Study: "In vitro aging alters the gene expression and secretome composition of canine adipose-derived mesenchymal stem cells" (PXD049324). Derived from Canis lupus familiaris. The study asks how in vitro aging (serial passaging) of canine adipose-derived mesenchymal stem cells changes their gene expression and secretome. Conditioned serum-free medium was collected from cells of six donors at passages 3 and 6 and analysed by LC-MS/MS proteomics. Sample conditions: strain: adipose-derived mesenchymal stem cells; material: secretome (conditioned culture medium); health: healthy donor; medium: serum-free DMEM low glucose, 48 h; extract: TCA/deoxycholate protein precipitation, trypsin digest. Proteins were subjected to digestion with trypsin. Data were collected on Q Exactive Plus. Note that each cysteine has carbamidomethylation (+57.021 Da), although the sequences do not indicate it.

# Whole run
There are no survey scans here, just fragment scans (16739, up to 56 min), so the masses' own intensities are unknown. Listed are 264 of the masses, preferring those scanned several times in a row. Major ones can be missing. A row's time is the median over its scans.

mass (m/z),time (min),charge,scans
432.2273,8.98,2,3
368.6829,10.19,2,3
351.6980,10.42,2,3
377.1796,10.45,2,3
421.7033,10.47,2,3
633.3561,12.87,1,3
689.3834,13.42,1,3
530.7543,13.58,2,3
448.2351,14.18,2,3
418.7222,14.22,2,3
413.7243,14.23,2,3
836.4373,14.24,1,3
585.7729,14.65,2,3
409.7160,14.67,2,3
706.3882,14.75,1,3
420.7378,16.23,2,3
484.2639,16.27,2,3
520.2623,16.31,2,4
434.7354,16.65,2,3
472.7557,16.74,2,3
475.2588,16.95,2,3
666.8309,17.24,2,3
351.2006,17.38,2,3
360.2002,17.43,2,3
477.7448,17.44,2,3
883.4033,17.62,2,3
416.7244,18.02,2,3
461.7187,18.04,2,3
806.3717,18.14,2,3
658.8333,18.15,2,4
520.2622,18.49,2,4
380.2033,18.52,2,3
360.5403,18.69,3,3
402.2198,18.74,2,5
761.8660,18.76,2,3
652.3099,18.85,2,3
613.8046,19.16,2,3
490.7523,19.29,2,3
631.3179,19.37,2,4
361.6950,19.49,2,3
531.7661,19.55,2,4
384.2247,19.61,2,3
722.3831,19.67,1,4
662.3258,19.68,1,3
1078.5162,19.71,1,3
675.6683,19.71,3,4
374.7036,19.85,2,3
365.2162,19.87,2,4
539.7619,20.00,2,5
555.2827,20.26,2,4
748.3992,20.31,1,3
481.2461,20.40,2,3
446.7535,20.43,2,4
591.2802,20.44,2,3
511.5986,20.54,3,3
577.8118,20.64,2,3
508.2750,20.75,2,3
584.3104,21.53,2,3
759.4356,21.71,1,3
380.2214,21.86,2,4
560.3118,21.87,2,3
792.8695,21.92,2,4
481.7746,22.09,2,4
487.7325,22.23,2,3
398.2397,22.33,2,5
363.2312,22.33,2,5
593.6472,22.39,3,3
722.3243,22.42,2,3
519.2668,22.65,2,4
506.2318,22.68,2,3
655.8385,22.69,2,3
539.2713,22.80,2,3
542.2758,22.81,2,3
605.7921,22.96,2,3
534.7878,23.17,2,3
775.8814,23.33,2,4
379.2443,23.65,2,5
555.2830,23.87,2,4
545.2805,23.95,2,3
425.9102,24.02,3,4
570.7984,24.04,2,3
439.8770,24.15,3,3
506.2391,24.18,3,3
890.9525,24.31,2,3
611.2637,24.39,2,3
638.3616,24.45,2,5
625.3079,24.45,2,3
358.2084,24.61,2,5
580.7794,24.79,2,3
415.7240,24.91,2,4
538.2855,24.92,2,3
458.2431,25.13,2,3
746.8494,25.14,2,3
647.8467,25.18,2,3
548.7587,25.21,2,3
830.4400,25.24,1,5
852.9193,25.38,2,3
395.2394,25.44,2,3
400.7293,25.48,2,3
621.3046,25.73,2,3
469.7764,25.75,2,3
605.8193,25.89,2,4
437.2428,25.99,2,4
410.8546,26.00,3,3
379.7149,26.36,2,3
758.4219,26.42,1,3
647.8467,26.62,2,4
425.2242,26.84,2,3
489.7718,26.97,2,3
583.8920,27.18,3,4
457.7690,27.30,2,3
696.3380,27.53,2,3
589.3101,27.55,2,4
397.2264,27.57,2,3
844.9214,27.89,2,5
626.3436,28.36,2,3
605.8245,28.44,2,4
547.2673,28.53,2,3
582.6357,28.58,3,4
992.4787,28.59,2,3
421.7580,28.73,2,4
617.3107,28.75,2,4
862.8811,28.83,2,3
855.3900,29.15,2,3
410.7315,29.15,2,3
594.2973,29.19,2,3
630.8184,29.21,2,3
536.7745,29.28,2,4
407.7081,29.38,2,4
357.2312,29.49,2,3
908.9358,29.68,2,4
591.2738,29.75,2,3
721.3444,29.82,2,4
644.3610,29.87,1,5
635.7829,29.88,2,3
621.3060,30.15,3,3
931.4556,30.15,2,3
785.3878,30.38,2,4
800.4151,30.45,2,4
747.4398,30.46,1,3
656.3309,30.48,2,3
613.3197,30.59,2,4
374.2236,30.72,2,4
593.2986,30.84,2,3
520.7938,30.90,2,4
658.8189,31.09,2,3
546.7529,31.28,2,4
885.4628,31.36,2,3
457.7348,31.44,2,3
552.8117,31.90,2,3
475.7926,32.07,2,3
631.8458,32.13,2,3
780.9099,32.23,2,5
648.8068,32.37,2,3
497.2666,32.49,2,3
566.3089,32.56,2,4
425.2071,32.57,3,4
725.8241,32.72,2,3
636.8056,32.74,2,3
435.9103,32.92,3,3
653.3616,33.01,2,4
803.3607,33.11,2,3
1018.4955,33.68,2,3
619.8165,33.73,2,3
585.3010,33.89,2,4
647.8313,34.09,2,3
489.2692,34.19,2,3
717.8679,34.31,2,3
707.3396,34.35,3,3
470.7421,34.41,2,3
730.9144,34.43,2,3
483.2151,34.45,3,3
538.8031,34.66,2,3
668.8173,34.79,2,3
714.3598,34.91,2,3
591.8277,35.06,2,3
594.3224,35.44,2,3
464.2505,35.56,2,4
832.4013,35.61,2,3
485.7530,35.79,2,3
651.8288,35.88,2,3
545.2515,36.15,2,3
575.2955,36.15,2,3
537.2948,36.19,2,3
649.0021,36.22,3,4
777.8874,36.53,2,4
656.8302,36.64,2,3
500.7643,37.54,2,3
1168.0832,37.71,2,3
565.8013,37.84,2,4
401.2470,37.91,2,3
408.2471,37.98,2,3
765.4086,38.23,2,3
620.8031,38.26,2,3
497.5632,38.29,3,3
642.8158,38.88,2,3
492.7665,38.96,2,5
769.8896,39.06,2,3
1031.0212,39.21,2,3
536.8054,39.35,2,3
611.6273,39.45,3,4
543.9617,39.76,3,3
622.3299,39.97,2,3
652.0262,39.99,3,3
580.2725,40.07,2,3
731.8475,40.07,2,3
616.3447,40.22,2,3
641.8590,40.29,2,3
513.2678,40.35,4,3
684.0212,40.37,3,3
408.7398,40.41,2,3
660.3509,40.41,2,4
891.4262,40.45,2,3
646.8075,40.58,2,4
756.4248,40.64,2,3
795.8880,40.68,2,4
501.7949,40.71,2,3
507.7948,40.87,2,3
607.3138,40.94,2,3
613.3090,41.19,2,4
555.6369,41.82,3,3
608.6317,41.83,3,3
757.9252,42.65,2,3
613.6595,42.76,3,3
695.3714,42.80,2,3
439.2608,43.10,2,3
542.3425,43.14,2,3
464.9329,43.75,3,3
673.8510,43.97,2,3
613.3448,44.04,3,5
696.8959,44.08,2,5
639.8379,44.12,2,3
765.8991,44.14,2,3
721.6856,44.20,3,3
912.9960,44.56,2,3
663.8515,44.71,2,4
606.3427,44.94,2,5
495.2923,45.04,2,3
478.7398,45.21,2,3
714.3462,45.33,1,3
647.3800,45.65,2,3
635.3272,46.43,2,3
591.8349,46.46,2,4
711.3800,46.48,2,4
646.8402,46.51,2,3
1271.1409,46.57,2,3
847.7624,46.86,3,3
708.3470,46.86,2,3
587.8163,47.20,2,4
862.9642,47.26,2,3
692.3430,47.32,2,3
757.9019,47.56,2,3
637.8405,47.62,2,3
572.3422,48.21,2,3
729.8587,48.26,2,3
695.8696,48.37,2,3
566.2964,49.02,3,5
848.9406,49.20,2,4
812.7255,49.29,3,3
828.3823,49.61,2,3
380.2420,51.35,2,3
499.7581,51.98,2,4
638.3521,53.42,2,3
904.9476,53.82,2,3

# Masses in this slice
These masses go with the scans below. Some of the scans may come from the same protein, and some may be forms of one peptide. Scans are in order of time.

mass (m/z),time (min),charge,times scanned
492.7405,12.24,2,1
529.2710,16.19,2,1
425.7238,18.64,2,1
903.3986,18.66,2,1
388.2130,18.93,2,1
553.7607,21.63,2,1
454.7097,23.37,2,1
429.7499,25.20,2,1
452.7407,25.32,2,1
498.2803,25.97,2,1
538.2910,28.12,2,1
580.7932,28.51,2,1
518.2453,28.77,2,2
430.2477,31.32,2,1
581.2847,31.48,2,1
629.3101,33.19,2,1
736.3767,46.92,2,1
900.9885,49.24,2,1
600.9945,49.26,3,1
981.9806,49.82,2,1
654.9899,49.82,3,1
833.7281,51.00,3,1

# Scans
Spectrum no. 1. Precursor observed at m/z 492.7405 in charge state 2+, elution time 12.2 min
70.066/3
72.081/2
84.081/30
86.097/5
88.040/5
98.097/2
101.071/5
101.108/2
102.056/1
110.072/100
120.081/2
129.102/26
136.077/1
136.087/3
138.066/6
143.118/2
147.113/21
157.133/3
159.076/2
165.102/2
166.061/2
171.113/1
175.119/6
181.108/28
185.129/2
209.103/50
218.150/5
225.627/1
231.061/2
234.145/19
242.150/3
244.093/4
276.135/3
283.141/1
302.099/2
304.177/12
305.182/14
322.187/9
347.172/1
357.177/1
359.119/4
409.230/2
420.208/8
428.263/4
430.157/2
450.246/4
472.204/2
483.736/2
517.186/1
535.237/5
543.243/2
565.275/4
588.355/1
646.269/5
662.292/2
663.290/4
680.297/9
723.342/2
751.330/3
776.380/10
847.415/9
Likeliest peptide: HAIQDDASK
P(correct): 99%
Identified fragments:
ion	m/z
immonium K-NH3	84.081
immonium L/I	86.097
immonium D	88.040
immonium Q	101.071
immonium K	101.108
immonium H	110.072
y1-H2O	129.102
y1	147.113
internal AI-CO	157.133
internal AS	159.076
a2	181.108
internal AI	185.129
b2	209.103
b4^2+	225.627
internal DD	231.061
y2	234.145
internal IQ	242.150
internal QD	244.093
b5^2+	283.141
internal DDA	302.099
b3-H2O	304.177
y3	305.182
b3	322.187
internal IQD	357.177
internal QDD	359.119
y4	420.208
internal QDDA	430.157
b4	450.246
internal IQDD	472.204
precursor-H2O^2+	483.736
y5	535.237
b5	565.275
y6-NH3	646.269
b6-H2O	662.292
y6	663.290
b6	680.297
a7	723.342
b7	751.330
y7	776.380
y8	847.415

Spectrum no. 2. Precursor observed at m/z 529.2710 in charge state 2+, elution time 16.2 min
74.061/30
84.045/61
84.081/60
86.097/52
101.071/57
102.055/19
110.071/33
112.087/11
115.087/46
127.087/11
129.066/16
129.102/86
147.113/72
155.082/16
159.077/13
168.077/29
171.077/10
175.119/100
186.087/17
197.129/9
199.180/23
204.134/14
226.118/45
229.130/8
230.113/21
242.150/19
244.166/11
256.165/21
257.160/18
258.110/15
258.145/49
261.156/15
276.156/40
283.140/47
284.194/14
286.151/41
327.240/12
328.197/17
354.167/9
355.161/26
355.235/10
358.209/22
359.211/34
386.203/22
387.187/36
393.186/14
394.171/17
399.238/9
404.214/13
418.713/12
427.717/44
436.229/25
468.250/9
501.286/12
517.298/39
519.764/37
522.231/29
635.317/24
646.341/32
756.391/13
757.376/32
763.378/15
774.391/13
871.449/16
Likeliest peptide: QGPQELQEK via the M+1 peak
P(correct): 99%
Identified fragments:
ion	m/z
immonium E-H2O	84.045
immonium K-NH3	84.081
immonium L/I	86.097
a1	101.071
immonium E	102.055
internal GP-CO	127.087
y1-H2O	129.102
y1	147.113
internal GP	155.082
b2-H2O	168.077
b2	186.087
internal PQ	226.118
internal QE-CO	230.113
internal LQ	242.150
internal QE	258.110
y2-H2O	258.145
y2	276.156
b3	283.140
internal PQE	355.161
y3-H2O	386.203
y3-NH3	387.187
b4-H2O	393.186
b4-NH3	394.171
y3	404.214
y7-NH3^2+	427.717
y7^2+	436.229
y4	517.298
precursor-H2O^2+	519.764
b5-H2O	522.231
b6-H2O	635.317
y5	646.341
y6-H2O	756.391
y6-NH3	757.376
b7-H2O	763.378
y7	871.449

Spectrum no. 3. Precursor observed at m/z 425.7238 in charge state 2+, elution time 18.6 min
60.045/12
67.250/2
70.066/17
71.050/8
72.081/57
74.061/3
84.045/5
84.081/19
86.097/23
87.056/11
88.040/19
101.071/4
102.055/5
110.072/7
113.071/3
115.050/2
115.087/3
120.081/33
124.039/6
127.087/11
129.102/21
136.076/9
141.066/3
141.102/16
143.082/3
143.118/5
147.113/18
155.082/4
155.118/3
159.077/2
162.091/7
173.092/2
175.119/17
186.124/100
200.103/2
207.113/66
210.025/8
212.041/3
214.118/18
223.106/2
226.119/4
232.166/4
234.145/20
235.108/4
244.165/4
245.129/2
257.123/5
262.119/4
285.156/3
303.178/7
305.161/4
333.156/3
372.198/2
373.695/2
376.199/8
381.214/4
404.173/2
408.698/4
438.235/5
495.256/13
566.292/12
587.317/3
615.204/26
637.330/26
Likeliest peptide: NVAAGGFSK
P(correct): 99%
Identified fragments:
ion	m/z
immonium S	60.045
immonium V	72.081
immonium K-NH3	84.081
a1	87.056
internal GG	115.050
internal AA-CO	115.087
immonium F	120.081
y1-H2O	129.102
internal AA	143.082
y1	147.113
a2	186.124
internal AAG	200.103
internal FS-CO	207.113
b2	214.118
y2	234.145
internal FS	235.108
internal AAGG	257.123
internal GGF	262.119
b3	285.156
internal AGGF	333.156
y3	381.214
y4	438.235
y5	495.256
y6	566.292
y7	637.330

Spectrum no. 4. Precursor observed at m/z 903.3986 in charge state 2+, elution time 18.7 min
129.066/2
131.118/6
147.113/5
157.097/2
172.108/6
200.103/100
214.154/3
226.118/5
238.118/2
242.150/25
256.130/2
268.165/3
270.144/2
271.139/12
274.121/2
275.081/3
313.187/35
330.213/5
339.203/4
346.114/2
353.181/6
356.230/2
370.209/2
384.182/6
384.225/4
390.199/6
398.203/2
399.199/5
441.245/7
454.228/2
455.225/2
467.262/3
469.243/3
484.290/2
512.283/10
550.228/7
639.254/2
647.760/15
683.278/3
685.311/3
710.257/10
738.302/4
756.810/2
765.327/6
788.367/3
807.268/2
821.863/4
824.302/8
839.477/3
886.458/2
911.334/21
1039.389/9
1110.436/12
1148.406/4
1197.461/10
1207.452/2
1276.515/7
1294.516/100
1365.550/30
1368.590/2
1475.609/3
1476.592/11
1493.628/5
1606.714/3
Likeliest peptide: AQIQAPSAQSNCCGGEK
P(correct): 99%
Identified fragments:
ion	m/z
y1	147.113
a2	172.108
b2	200.103
internal QI-CO	214.154
internal APS-H2O	238.118
internal QI	242.150
internal APS	256.130
internal NC	275.081
b3	313.187
internal QIQ	370.209
y4	390.199
b4	441.245
a5	484.290
b5	512.283
y5	550.228
y12^2+	647.760
y13^2+	683.278
y6	710.257
y14-H2O^2+	738.302
y7-NH3	807.268
y7	824.302
y8	911.334
y9	1039.389
y10	1110.436
y11	1197.461
y12-H2O	1276.515
y12	1294.516
y13	1365.550
y14-H2O	1475.609
y14-NH3	1476.592

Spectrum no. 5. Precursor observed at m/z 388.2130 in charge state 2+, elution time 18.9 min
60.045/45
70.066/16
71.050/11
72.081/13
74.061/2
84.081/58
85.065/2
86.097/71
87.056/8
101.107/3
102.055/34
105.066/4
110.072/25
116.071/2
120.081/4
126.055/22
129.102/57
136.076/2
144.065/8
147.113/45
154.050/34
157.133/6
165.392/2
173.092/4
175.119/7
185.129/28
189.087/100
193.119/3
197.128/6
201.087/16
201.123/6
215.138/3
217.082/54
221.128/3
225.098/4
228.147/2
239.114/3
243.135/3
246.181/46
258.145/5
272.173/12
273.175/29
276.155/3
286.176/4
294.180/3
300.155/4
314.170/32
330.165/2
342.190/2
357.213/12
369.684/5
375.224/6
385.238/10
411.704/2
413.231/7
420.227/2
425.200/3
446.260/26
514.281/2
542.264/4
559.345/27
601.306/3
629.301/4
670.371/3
Likeliest peptide: SELAEVK
P(correct): 95%
Identified fragments:
ion	m/z
a1	60.045
immonium V	72.081
immonium K-NH3	84.081
immonium L/I	86.097
immonium K	101.107
immonium E	102.055
y1-H2O	129.102
y1	147.113
internal LA-CO	157.133
internal AE-CO	173.092
internal LA	185.129
a2	189.087
internal AE	201.087
internal EL-CO	215.138
b2	217.082
internal EL	243.135
y2	246.181
internal AEV	300.155
internal ELA	314.170
b3	330.165
y3-H2O	357.213
y3	375.224
y4	446.260
y5	559.345
y6-H2O	670.371

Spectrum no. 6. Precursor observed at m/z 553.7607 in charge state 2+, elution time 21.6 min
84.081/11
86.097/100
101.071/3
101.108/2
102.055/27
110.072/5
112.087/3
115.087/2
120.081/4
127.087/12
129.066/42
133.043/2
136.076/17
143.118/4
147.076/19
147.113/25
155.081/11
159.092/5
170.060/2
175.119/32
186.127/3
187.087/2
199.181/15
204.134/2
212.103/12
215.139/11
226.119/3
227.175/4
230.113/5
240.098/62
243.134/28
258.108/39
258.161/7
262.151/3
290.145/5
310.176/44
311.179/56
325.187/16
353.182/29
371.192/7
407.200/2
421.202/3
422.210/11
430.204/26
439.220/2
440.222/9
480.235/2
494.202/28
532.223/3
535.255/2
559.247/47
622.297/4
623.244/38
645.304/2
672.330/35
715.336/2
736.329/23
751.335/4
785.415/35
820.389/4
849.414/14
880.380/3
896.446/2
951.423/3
Likeliest peptide: EQLIEGM[Oxidation]DR
P(correct): 99%
Identified fragments:
ion	m/z
immonium L/I	86.097
immonium Q	101.071
a1	102.055
immonium R-NH3	112.087
y1	175.119
internal LI-CO	199.181
internal IE-CO	215.139
internal LI	227.175
a2	230.113
b2-H2O	240.098
internal IE	243.134
b2	258.108
y2	290.145
b3-H2O	353.182
b3	371.192
y4-CH4SO	430.204
y8-H2O^2+	480.235
y4	494.202
y5-CH4SO	559.247
y5	623.244
y6-CH4SO	672.330
y6	736.329
y7-CH4SO	785.415
y7	849.414

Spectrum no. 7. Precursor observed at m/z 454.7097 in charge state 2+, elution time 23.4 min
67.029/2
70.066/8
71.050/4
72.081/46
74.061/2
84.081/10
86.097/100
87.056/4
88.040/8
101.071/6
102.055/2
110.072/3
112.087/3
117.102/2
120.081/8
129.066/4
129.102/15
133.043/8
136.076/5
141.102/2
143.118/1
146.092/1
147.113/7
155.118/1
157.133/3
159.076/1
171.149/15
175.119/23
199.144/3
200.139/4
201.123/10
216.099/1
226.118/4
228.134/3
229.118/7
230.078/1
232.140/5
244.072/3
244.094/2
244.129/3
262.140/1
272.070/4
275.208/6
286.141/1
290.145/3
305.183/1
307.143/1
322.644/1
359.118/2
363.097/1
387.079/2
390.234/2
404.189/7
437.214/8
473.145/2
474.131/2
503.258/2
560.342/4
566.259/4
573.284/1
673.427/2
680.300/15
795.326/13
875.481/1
Likeliest peptide: LDNEFDR
P(correct): 99%
Identified fragments:
ion	m/z
immonium L/I	86.097
immonium N	87.056
immonium D	88.040
immonium E	102.055
immonium R-NH3	112.087
immonium F	120.081
y1	175.119
a2	201.123
internal NE-CO	216.099
b2	229.118
internal DN	230.078
internal NE	244.094
y2	290.145
internal DNE	359.118
y3	437.214
y4	566.259
y5	680.300
y6	795.326

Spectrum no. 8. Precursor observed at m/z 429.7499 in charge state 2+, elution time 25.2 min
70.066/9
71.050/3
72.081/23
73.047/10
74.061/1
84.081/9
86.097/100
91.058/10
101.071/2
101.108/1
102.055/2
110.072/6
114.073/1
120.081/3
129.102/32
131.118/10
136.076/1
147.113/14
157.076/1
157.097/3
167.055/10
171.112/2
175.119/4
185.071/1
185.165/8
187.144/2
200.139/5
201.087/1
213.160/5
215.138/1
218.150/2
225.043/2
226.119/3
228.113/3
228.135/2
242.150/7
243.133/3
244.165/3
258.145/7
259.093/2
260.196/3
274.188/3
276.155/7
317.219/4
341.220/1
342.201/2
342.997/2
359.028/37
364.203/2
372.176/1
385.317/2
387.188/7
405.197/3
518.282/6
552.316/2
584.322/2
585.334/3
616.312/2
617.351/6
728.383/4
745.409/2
Likeliest peptide: IQVLEEK
P(correct): 99%
Identified fragments:
ion	m/z
immonium V	72.081
immonium K-NH3	84.081
immonium L/I	86.097
immonium Q	101.071
immonium K	101.108
immonium E	102.055
y1-H2O	129.102
y1	147.113
internal VL-CO	185.165
internal QV-CO	200.139
internal VL	213.160
internal LE-CO	215.138
internal QV	228.135
b2	242.150
internal LE	243.133
y2-H2O	258.145
internal EE	259.093
y2	276.155
b3	341.220
internal VLE	342.201
y6-H2O^2+	364.203
internal LEE	372.176
y3-H2O	387.188
y3	405.197
y4	518.282
y5	617.351
y6-NH3	728.383
y6	745.409

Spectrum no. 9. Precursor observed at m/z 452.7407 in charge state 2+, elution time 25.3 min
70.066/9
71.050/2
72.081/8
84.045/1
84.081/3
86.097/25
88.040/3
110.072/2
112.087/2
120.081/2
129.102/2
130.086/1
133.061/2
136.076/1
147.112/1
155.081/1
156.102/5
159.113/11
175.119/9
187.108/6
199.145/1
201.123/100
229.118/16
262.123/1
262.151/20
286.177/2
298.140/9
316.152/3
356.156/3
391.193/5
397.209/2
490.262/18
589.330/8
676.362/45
Likeliest peptide: DISVVESR
P(correct): 99%
Identified fragments:
ion	m/z
immonium V	72.081
immonium E-H2O	84.045
immonium L/I	86.097
a1	88.040
immonium R-NH3	112.087
internal SV-CO	159.113
y1	175.119
internal SV	187.108
internal VV	199.145
a2	201.123
b2	229.118
y2	262.151
internal SVV	286.177
b3-H2O	298.140
b3	316.152
y3	391.193
b4-H2O	397.209
y4	490.262
y5	589.330
y6	676.362

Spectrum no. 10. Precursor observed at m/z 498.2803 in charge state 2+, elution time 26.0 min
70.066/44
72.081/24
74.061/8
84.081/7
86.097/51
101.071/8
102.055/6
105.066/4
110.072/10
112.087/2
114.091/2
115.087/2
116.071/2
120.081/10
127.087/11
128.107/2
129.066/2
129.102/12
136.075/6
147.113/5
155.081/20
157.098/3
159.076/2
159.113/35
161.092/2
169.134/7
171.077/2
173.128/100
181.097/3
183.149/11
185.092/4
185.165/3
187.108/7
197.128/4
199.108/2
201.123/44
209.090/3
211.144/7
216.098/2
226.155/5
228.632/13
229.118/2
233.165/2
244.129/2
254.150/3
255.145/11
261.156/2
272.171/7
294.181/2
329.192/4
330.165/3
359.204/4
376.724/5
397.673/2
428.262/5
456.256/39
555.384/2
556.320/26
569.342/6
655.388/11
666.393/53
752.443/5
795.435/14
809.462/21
Likeliest peptide: TVEPLPSPR
P(correct): 99%
Identified fragments:
ion	m/z
immonium P	70.066
immonium V	72.081
a1	74.061
immonium L/I	86.097
immonium E	102.055
immonium R-NH3	112.087
internal PS-CO	157.098
a2	173.128
internal PL-CO	183.149
internal PS	185.092
b2	201.123
internal PL	211.144
y4^2+	228.632
internal VE	229.118
y2-NH3	255.145
y2	272.171
b3	330.165
y3	359.204
y4	456.256
y5	569.342
y6	666.393
y7	795.435

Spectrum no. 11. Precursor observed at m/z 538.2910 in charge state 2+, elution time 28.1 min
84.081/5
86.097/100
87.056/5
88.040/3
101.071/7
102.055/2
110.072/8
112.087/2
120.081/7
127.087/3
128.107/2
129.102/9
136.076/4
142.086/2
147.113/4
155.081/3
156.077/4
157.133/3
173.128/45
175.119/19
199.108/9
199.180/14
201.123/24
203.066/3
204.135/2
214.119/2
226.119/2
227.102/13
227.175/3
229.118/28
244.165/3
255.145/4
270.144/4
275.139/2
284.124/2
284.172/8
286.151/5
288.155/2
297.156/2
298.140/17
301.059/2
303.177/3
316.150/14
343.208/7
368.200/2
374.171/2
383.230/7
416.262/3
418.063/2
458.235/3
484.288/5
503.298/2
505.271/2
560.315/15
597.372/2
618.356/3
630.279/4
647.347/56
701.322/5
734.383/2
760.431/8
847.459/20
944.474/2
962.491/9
Likeliest peptide: LDSISGSLQR
P(correct): 99%
Identified fragments:
ion	m/z
immonium L/I	86.097
immonium D	88.040
immonium Q	101.071
immonium R-NH3	112.087
y1	175.119
a2	201.123
internal DS	203.066
b2	229.118
y2-NH3	286.151
a3	288.155
b3-H2O	298.140
y2	303.177
b3	316.150
y3	416.262
y4	503.298
y5	560.315
y6	647.347
y7	760.431
y8	847.459
y9-H2O	944.474
y9	962.491

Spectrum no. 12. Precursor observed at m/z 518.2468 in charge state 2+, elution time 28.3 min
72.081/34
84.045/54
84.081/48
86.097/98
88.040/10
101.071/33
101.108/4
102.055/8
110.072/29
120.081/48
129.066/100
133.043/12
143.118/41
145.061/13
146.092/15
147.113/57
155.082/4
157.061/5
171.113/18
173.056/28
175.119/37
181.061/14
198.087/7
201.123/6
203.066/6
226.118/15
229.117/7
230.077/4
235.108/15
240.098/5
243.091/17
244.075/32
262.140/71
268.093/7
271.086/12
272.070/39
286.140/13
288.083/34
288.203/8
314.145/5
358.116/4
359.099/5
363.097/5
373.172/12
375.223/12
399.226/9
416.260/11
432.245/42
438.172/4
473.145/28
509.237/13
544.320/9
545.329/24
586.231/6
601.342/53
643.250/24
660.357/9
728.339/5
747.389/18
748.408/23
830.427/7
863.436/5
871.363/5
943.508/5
Likeliest peptide: N[Deamidated]GDFGQQIR
P(correct): 98%
Identified fragments:
ion	m/z
immonium Q-NH3	84.045
immonium L/I	86.097
a1	88.040
immonium Q	101.071
immonium F	120.081
a2	145.061
b2	173.056
y1	175.119
b3	288.083
y2	288.203
internal GQQ	314.145
y3	416.260
precursor-H2O^2+	509.237
y4	544.320
y5	601.342
y6	748.408
y7	863.436

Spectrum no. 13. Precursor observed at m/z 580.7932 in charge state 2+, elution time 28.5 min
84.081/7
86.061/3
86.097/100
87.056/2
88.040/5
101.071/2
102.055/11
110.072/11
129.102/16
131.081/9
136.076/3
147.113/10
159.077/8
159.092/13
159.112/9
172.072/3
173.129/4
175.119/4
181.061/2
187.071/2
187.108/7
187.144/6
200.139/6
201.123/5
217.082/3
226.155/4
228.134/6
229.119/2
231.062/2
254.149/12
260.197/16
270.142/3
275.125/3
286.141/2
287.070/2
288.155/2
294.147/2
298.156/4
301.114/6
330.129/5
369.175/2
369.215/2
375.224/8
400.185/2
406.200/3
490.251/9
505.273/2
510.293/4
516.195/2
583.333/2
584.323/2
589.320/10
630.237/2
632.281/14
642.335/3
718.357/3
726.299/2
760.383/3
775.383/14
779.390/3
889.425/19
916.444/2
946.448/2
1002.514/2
Likeliest peptide: GTINGEVDDLK
P(correct): 99%
Identified fragments:
ion	m/z
immonium K-NH3	84.081
immonium L/I	86.097
immonium N	87.056
immonium D	88.040
immonium E	102.055
y1-H2O	129.102
a2	131.081
y1	147.113
b2	159.077
internal NG	172.072
internal GE	187.071
internal IN-CO	200.139
internal EV-CO	201.123
internal IN	228.134
internal EV	229.119
internal DD	231.062
b3-H2O	254.149
y2	260.197
internal GEV	286.141
internal NGE	301.114
internal VDD	330.129
b4-NH3	369.175
y3	375.224
internal NGEV	400.185
y4	490.251
y5	589.320
y6	718.357
y7	775.383
y8	889.425
y9	1002.514
Probably co-isolated: SVTVVEDDEDEDGDDLLHHHHVSGSR [z=5] - y1 175.119, b2 187.108, b3 288.155, y5 505.273, y6 642.335, y7 779.390, y8 916.444

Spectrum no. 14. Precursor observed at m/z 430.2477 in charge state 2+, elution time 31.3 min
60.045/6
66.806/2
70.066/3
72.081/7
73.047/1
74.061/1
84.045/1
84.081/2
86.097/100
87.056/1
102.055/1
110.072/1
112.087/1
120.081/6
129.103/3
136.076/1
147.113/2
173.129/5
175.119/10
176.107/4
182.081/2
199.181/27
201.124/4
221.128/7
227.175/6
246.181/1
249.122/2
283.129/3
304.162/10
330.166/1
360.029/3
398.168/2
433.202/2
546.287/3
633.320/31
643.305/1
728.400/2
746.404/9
Likeliest peptide: ILSLEER
P(correct): 99%
Identified fragments:
ion	m/z
immonium S	60.045
immonium E-H2O	84.045
immonium L/I	86.097
immonium E	102.055
immonium R-NH3	112.087
internal LS-CO	173.129
y1	175.119
a2	199.181
internal LS	201.124
b2	227.175
y2	304.162
internal SLE	330.166
y3	433.202
y4	546.287
y5	633.320
y6-H2O	728.400
y6	746.404

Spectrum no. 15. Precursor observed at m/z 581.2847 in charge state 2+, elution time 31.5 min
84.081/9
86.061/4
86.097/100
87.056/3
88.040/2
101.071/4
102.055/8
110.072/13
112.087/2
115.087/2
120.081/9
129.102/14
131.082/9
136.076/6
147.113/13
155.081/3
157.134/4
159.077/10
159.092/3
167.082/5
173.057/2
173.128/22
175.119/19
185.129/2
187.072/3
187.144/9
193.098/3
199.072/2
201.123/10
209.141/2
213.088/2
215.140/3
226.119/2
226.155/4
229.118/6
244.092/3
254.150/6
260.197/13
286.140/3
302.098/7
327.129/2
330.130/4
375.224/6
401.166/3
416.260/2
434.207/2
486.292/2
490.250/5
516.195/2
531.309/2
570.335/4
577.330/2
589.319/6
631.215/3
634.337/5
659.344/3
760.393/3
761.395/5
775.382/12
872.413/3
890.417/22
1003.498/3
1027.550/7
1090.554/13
Relative to scan 13, this peptide measures about 0.98 Da heavier. Shared peaks include that scan's b2, y1, y2, y3, y4, y5 and y7. Shifted by that mass: that scan's y8 to 890.417, y9 to 1003.498.
Likeliest peptide: GTIN[Deamidated]GEVDDLK
P(correct): 99%
Identified fragments:
ion	m/z
immonium K-NH3	84.081
immonium L/I	86.097
immonium D	88.040
immonium E	102.055
y1-H2O	129.102
a2	131.082
y1	147.113
b2	159.077
internal N[Deamidated]G	173.057
internal GE	187.072
internal TI-CO	187.144
internal IN[Deamidated]-CO	201.123
internal TI	215.140
internal IN[Deamidated]	229.118
b3-H2O	254.150
y2	260.197
internal IN[Deamidated]G	286.140
internal N[Deamidated]GE	302.098
internal VDD	330.130
y3	375.224
internal N[Deamidated]GEV	401.166
y4	490.250
y5	589.319
y7	775.382
y8	890.417
y9	1003.498

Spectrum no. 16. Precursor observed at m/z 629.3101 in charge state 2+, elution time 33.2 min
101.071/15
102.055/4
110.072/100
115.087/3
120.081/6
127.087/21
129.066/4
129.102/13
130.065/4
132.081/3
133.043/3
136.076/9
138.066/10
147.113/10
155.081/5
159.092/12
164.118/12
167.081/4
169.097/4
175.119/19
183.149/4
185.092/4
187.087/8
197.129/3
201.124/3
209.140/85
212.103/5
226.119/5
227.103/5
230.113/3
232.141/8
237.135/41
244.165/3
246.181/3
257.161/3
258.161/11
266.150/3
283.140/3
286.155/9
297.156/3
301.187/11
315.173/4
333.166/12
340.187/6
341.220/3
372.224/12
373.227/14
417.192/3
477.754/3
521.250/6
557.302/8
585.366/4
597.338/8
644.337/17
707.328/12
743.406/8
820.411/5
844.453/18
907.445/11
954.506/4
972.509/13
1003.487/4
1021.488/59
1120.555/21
Likeliest peptide: HVNSLWSCVR
P(correct): 99%
Identified fragments:
ion	m/z
immonium H	110.072
immonium C(cam)	133.043
immonium W	159.092
y1	175.119
internal SL	201.124
a2	209.140
b2	237.135
y2-NH3	257.161
b3-H2O	333.166
y3-NH3	417.192
y4	521.250
y5	707.328
y6	820.411
y7	907.445
y8	1021.488
y9	1120.555

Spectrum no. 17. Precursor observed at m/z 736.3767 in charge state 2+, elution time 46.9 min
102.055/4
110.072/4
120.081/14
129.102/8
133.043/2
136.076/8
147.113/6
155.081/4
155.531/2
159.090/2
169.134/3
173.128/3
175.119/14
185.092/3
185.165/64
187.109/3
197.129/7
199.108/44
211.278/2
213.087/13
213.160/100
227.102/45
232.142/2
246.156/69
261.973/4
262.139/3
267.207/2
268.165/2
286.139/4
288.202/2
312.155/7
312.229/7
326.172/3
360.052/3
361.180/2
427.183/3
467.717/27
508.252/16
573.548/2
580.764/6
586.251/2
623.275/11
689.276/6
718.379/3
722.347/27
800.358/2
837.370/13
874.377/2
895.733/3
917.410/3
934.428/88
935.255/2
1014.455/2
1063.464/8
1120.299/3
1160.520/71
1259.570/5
Likeliest peptide: LVVPEPDVDFDAR
P(correct): 99%
Identified fragments:
ion	m/z
immonium E	102.055
immonium F	120.081
internal VP-CO	169.134
y1	175.119
internal PD-CO	185.092
a2	185.165
internal VP	197.129
internal PE-CO	199.108
internal PD	213.087
b2	213.160
internal PE	227.102
y2	246.156
internal PDV	312.155
b3	312.229
internal VPE	326.172
y3	361.180
internal PDVD	427.183
y8^2+	467.717
y4	508.252
y10^2+	580.764
y5	623.275
internal PDVDFD	689.276
y6	722.347
y7	837.370
y8-NH3	917.410
y8	934.428
y9	1063.464
y10	1160.520

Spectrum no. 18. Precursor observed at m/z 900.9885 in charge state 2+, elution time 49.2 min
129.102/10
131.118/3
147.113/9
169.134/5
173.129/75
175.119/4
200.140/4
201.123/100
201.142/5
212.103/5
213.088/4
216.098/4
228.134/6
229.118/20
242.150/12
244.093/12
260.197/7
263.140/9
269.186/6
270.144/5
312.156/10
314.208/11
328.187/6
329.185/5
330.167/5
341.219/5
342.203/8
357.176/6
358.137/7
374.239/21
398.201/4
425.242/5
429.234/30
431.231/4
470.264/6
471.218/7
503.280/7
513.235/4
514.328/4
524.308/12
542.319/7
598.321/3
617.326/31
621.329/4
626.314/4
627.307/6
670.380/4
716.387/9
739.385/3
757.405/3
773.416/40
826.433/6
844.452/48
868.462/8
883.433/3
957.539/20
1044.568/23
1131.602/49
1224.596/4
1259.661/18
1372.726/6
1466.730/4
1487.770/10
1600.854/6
Likeliest peptide: TVLDLQSSIAGVNENLK
P(correct): 99%
Identified fragments:
ion	m/z
y1-H2O	129.102
y1	147.113
a2	173.129
internal NL-CO	200.140
b2	201.123
internal QS	216.098
internal NL	228.134
internal LD	229.118
internal LQ	242.150
internal NE	244.093
y2	260.197
b3	314.208
internal VLD	328.187
internal LQS	329.185
internal IAGV	341.219
internal LDL	342.203
internal DLQ	357.176
internal NEN	358.137
y3	374.239
b4	429.234
y9-H2O^2+	470.264
internal NENL	471.218
y4	503.280
a5	514.328
b5-H2O	524.308
b5	542.319
y5	617.326
y12-H2O^2+	621.329
b6	670.380
y6	716.387
b7	757.405
y7	773.416
b8-H2O	826.433
y10	1044.568
y11	1131.602
y12	1259.661
y14	1487.770
y15	1600.854

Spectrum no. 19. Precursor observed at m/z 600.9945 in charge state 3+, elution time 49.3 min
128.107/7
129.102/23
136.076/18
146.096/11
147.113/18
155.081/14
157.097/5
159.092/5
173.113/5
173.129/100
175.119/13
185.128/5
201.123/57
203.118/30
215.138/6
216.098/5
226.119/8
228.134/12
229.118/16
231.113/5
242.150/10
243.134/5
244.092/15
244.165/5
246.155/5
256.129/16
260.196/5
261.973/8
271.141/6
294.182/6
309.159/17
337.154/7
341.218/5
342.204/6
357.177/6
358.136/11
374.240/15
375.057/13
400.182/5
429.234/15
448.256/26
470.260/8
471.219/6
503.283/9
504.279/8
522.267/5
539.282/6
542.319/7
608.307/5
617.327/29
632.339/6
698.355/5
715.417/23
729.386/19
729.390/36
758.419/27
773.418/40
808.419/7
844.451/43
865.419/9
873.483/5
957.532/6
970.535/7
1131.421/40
Same neutral mass as scan 18, at another charge and at about the same time. Recurring here: that scan's b4, b5, y1, y2, y3, y4, y5 and y7.
Likeliest peptide: TVLDLQSSIAGVNENLK
P(correct): 99%
Identified fragments:
ion	m/z
y1-H2O	129.102
y1	147.113
a2	173.129
b2	201.123
internal AGV	228.134
internal IAG	242.150
y2	260.196
internal GVN	271.141
internal IAGV	341.218
internal LDL	342.204
internal DLQ	357.177
internal NEN	358.136
y3	374.240
internal GVNE	400.182
b4	429.234
internal LDLQ	470.260
internal NENL	471.219
y4	503.283
b5	542.319
y5	617.327
y7	773.418
b9	957.532

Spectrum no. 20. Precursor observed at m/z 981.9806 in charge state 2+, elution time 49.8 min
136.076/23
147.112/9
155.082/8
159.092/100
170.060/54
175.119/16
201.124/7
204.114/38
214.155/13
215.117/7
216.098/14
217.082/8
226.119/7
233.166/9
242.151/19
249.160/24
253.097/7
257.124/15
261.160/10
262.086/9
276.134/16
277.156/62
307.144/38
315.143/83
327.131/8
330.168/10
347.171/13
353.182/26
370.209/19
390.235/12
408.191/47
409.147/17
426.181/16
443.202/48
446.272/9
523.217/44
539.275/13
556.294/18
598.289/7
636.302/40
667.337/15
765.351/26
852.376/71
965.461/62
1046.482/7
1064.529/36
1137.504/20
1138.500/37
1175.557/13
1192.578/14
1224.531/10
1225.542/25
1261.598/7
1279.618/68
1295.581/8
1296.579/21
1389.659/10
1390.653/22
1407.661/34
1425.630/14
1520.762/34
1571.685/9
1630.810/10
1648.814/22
Likeliest peptide: WQQLQSQVLSELDTCK
P(correct): 99%
Identified fragments:
ion	m/z
y1	147.112
immonium W	159.092
internal LS	201.124
internal QL-CO	214.155
internal QS	216.098
internal SE	217.082
internal QL	242.151
internal QQ	257.124
internal TC	262.086
y2	307.144
b2	315.143
internal LSE	330.168
internal QQL	370.209
y3	408.191
b3-NH3	426.181
b3	443.202
y4	523.217
b4	556.294
y5	636.302
y6	765.351
y7	852.376
y8	965.461
y9	1064.529
y10-NH3	1175.557
y10	1192.578
y11-H2O	1261.598
y11	1279.618
y12-H2O	1389.659
y12-NH3	1390.653
y13	1520.762
y14-H2O	1630.810
y14	1648.814

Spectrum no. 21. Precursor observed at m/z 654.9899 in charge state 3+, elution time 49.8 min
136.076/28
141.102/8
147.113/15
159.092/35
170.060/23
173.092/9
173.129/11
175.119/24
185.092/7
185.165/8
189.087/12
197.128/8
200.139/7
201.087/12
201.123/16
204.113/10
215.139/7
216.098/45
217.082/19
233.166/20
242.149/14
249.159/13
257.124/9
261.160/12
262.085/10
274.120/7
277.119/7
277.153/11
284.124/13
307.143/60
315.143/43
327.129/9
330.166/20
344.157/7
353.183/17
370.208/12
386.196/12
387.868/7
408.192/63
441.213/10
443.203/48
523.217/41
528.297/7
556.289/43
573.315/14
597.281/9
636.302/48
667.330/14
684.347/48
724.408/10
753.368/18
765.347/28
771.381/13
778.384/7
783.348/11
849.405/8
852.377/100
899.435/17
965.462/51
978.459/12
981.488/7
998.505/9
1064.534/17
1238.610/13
The same neutral mass as scan 20, in a different charge state and at about the same time. Shared peaks include scan 20's y2, y3, y4, y5, y6, y7, y8 and y9.
Likeliest peptide: WQQLQSQVLSELDTCK
P(correct): 99%
Identified fragments:
ion	m/z
y1	147.113
immonium W	159.092
internal LS-CO	173.129
internal SE-CO	189.087
internal LS	201.123
internal QS	216.098
internal SE	217.082
internal QL	242.149
internal QQ	257.124
internal TC	262.085
y2	307.143
b2	315.143
internal LSE	330.166
internal QSQ	344.157
internal QQL	370.208
y3	408.192
b3	443.203
y4	523.217
b4	556.289
y5	636.302
b5	684.347
b6-H2O	753.368
y6	765.347
b6	771.381
y7	852.377
b7	899.435
y8	965.462
b8-NH3	981.488
b8	998.505
y9	1064.534

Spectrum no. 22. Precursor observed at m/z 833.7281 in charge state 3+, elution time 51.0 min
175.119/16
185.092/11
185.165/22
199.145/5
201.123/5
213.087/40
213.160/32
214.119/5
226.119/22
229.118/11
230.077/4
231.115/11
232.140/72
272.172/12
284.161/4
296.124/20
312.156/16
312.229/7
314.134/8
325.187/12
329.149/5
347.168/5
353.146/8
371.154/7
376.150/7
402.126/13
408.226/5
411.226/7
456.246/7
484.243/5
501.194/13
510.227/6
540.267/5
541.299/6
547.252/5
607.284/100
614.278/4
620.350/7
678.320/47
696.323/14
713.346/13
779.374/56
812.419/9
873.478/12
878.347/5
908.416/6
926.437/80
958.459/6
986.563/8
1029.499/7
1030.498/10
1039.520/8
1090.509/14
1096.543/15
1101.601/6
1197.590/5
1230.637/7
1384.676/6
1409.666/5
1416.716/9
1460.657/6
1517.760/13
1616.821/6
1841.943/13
Likeliest peptide: VLVNDGDVYDPDTGIFTAPYDGR
P(correct): 99%
Identified fragments:
ion	m/z
y1	175.119
internal DP-CO	185.092
a2	185.165
internal DP	213.087
b2	213.160
internal VN	214.119
internal ND	230.077
y2	232.140
internal PDT-H2O	296.124
b3	312.229
internal PDT	314.134
y3	347.168
internal PDTG	371.154
internal YDP	376.150
internal NDGD	402.126
internal PDTGI	484.243
y4	510.227
y10-NH3^2+	540.267
b5	541.299
y5	607.284
y6	678.320
b7-NH3	696.323
b7	713.346
y7	779.374
b8	812.419
y8	926.437
b9-NH3	958.459
y9	1039.520
b10	1090.509
y10	1096.543
y11	1197.590
y13	1409.666
b14	1460.657

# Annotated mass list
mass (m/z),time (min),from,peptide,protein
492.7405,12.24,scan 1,HAIQDDASK,EMILIN2
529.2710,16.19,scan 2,QGPQELQEK via the M+1 peak,EMILIN2
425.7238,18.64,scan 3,NVAAGGFSK,EMILIN2
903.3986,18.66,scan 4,AQIQAPSAQSNCCGGEK,EMILIN2
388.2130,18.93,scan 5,SELAEVK,EMILIN2
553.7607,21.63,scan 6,EQLIEGM[Oxidation]DR,EMILIN2
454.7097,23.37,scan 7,LDNEFDR,EMILIN2
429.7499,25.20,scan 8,IQVLEEK,EMILIN2
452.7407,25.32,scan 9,DISVVESR,EMILIN2
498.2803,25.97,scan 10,TVEPLPSPR,EMILIN2
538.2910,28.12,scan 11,LDSISGSLQR,EMILIN2
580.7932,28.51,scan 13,GTINGEVDDLK,EMILIN2
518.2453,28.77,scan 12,N[Deamidated]GDFGQQIR,EMILIN2
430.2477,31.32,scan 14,ILSLEER,EMILIN2
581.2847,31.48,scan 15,GTIN[Deamidated]GEVDDLK,EMILIN2
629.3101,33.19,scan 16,HVNSLWSCVR,EMILIN2
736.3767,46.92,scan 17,LVVPEPDVDFDAR,EMILIN2
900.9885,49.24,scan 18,TVLDLQSSIAGVNENLK,EMILIN2
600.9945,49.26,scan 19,TVLDLQSSIAGVNENLK,EMILIN2
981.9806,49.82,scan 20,WQQLQSQVLSELDTCK,EMILIN2
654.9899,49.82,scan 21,WQQLQSQVLSELDTCK,EMILIN2
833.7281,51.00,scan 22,VLVNDGDVYDPDTGIFTAPYDGR,EMILIN2

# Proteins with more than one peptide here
- Scans 1, 2, 3, 4, 5, 6, 7, 8, 9, 10, 11, 12, 13, 14, 15, 16, 17, 18, 19, 20, 21 and 22: 19 peptides of EMILIN-2 (EMILIN2, A0A8C0RW19). These scans cover residues 2132-2140, 2142-2148, 2155-2180, 2224-2230, 2287-2295, 2345-2370, 2390-2409, 2437-2447, 2454-2460, 2596-2604, 2611-2619, 2633-2648, 2657-2664, 2675-2684, 2692-2701 and 2923-2945 of its 3047 residues.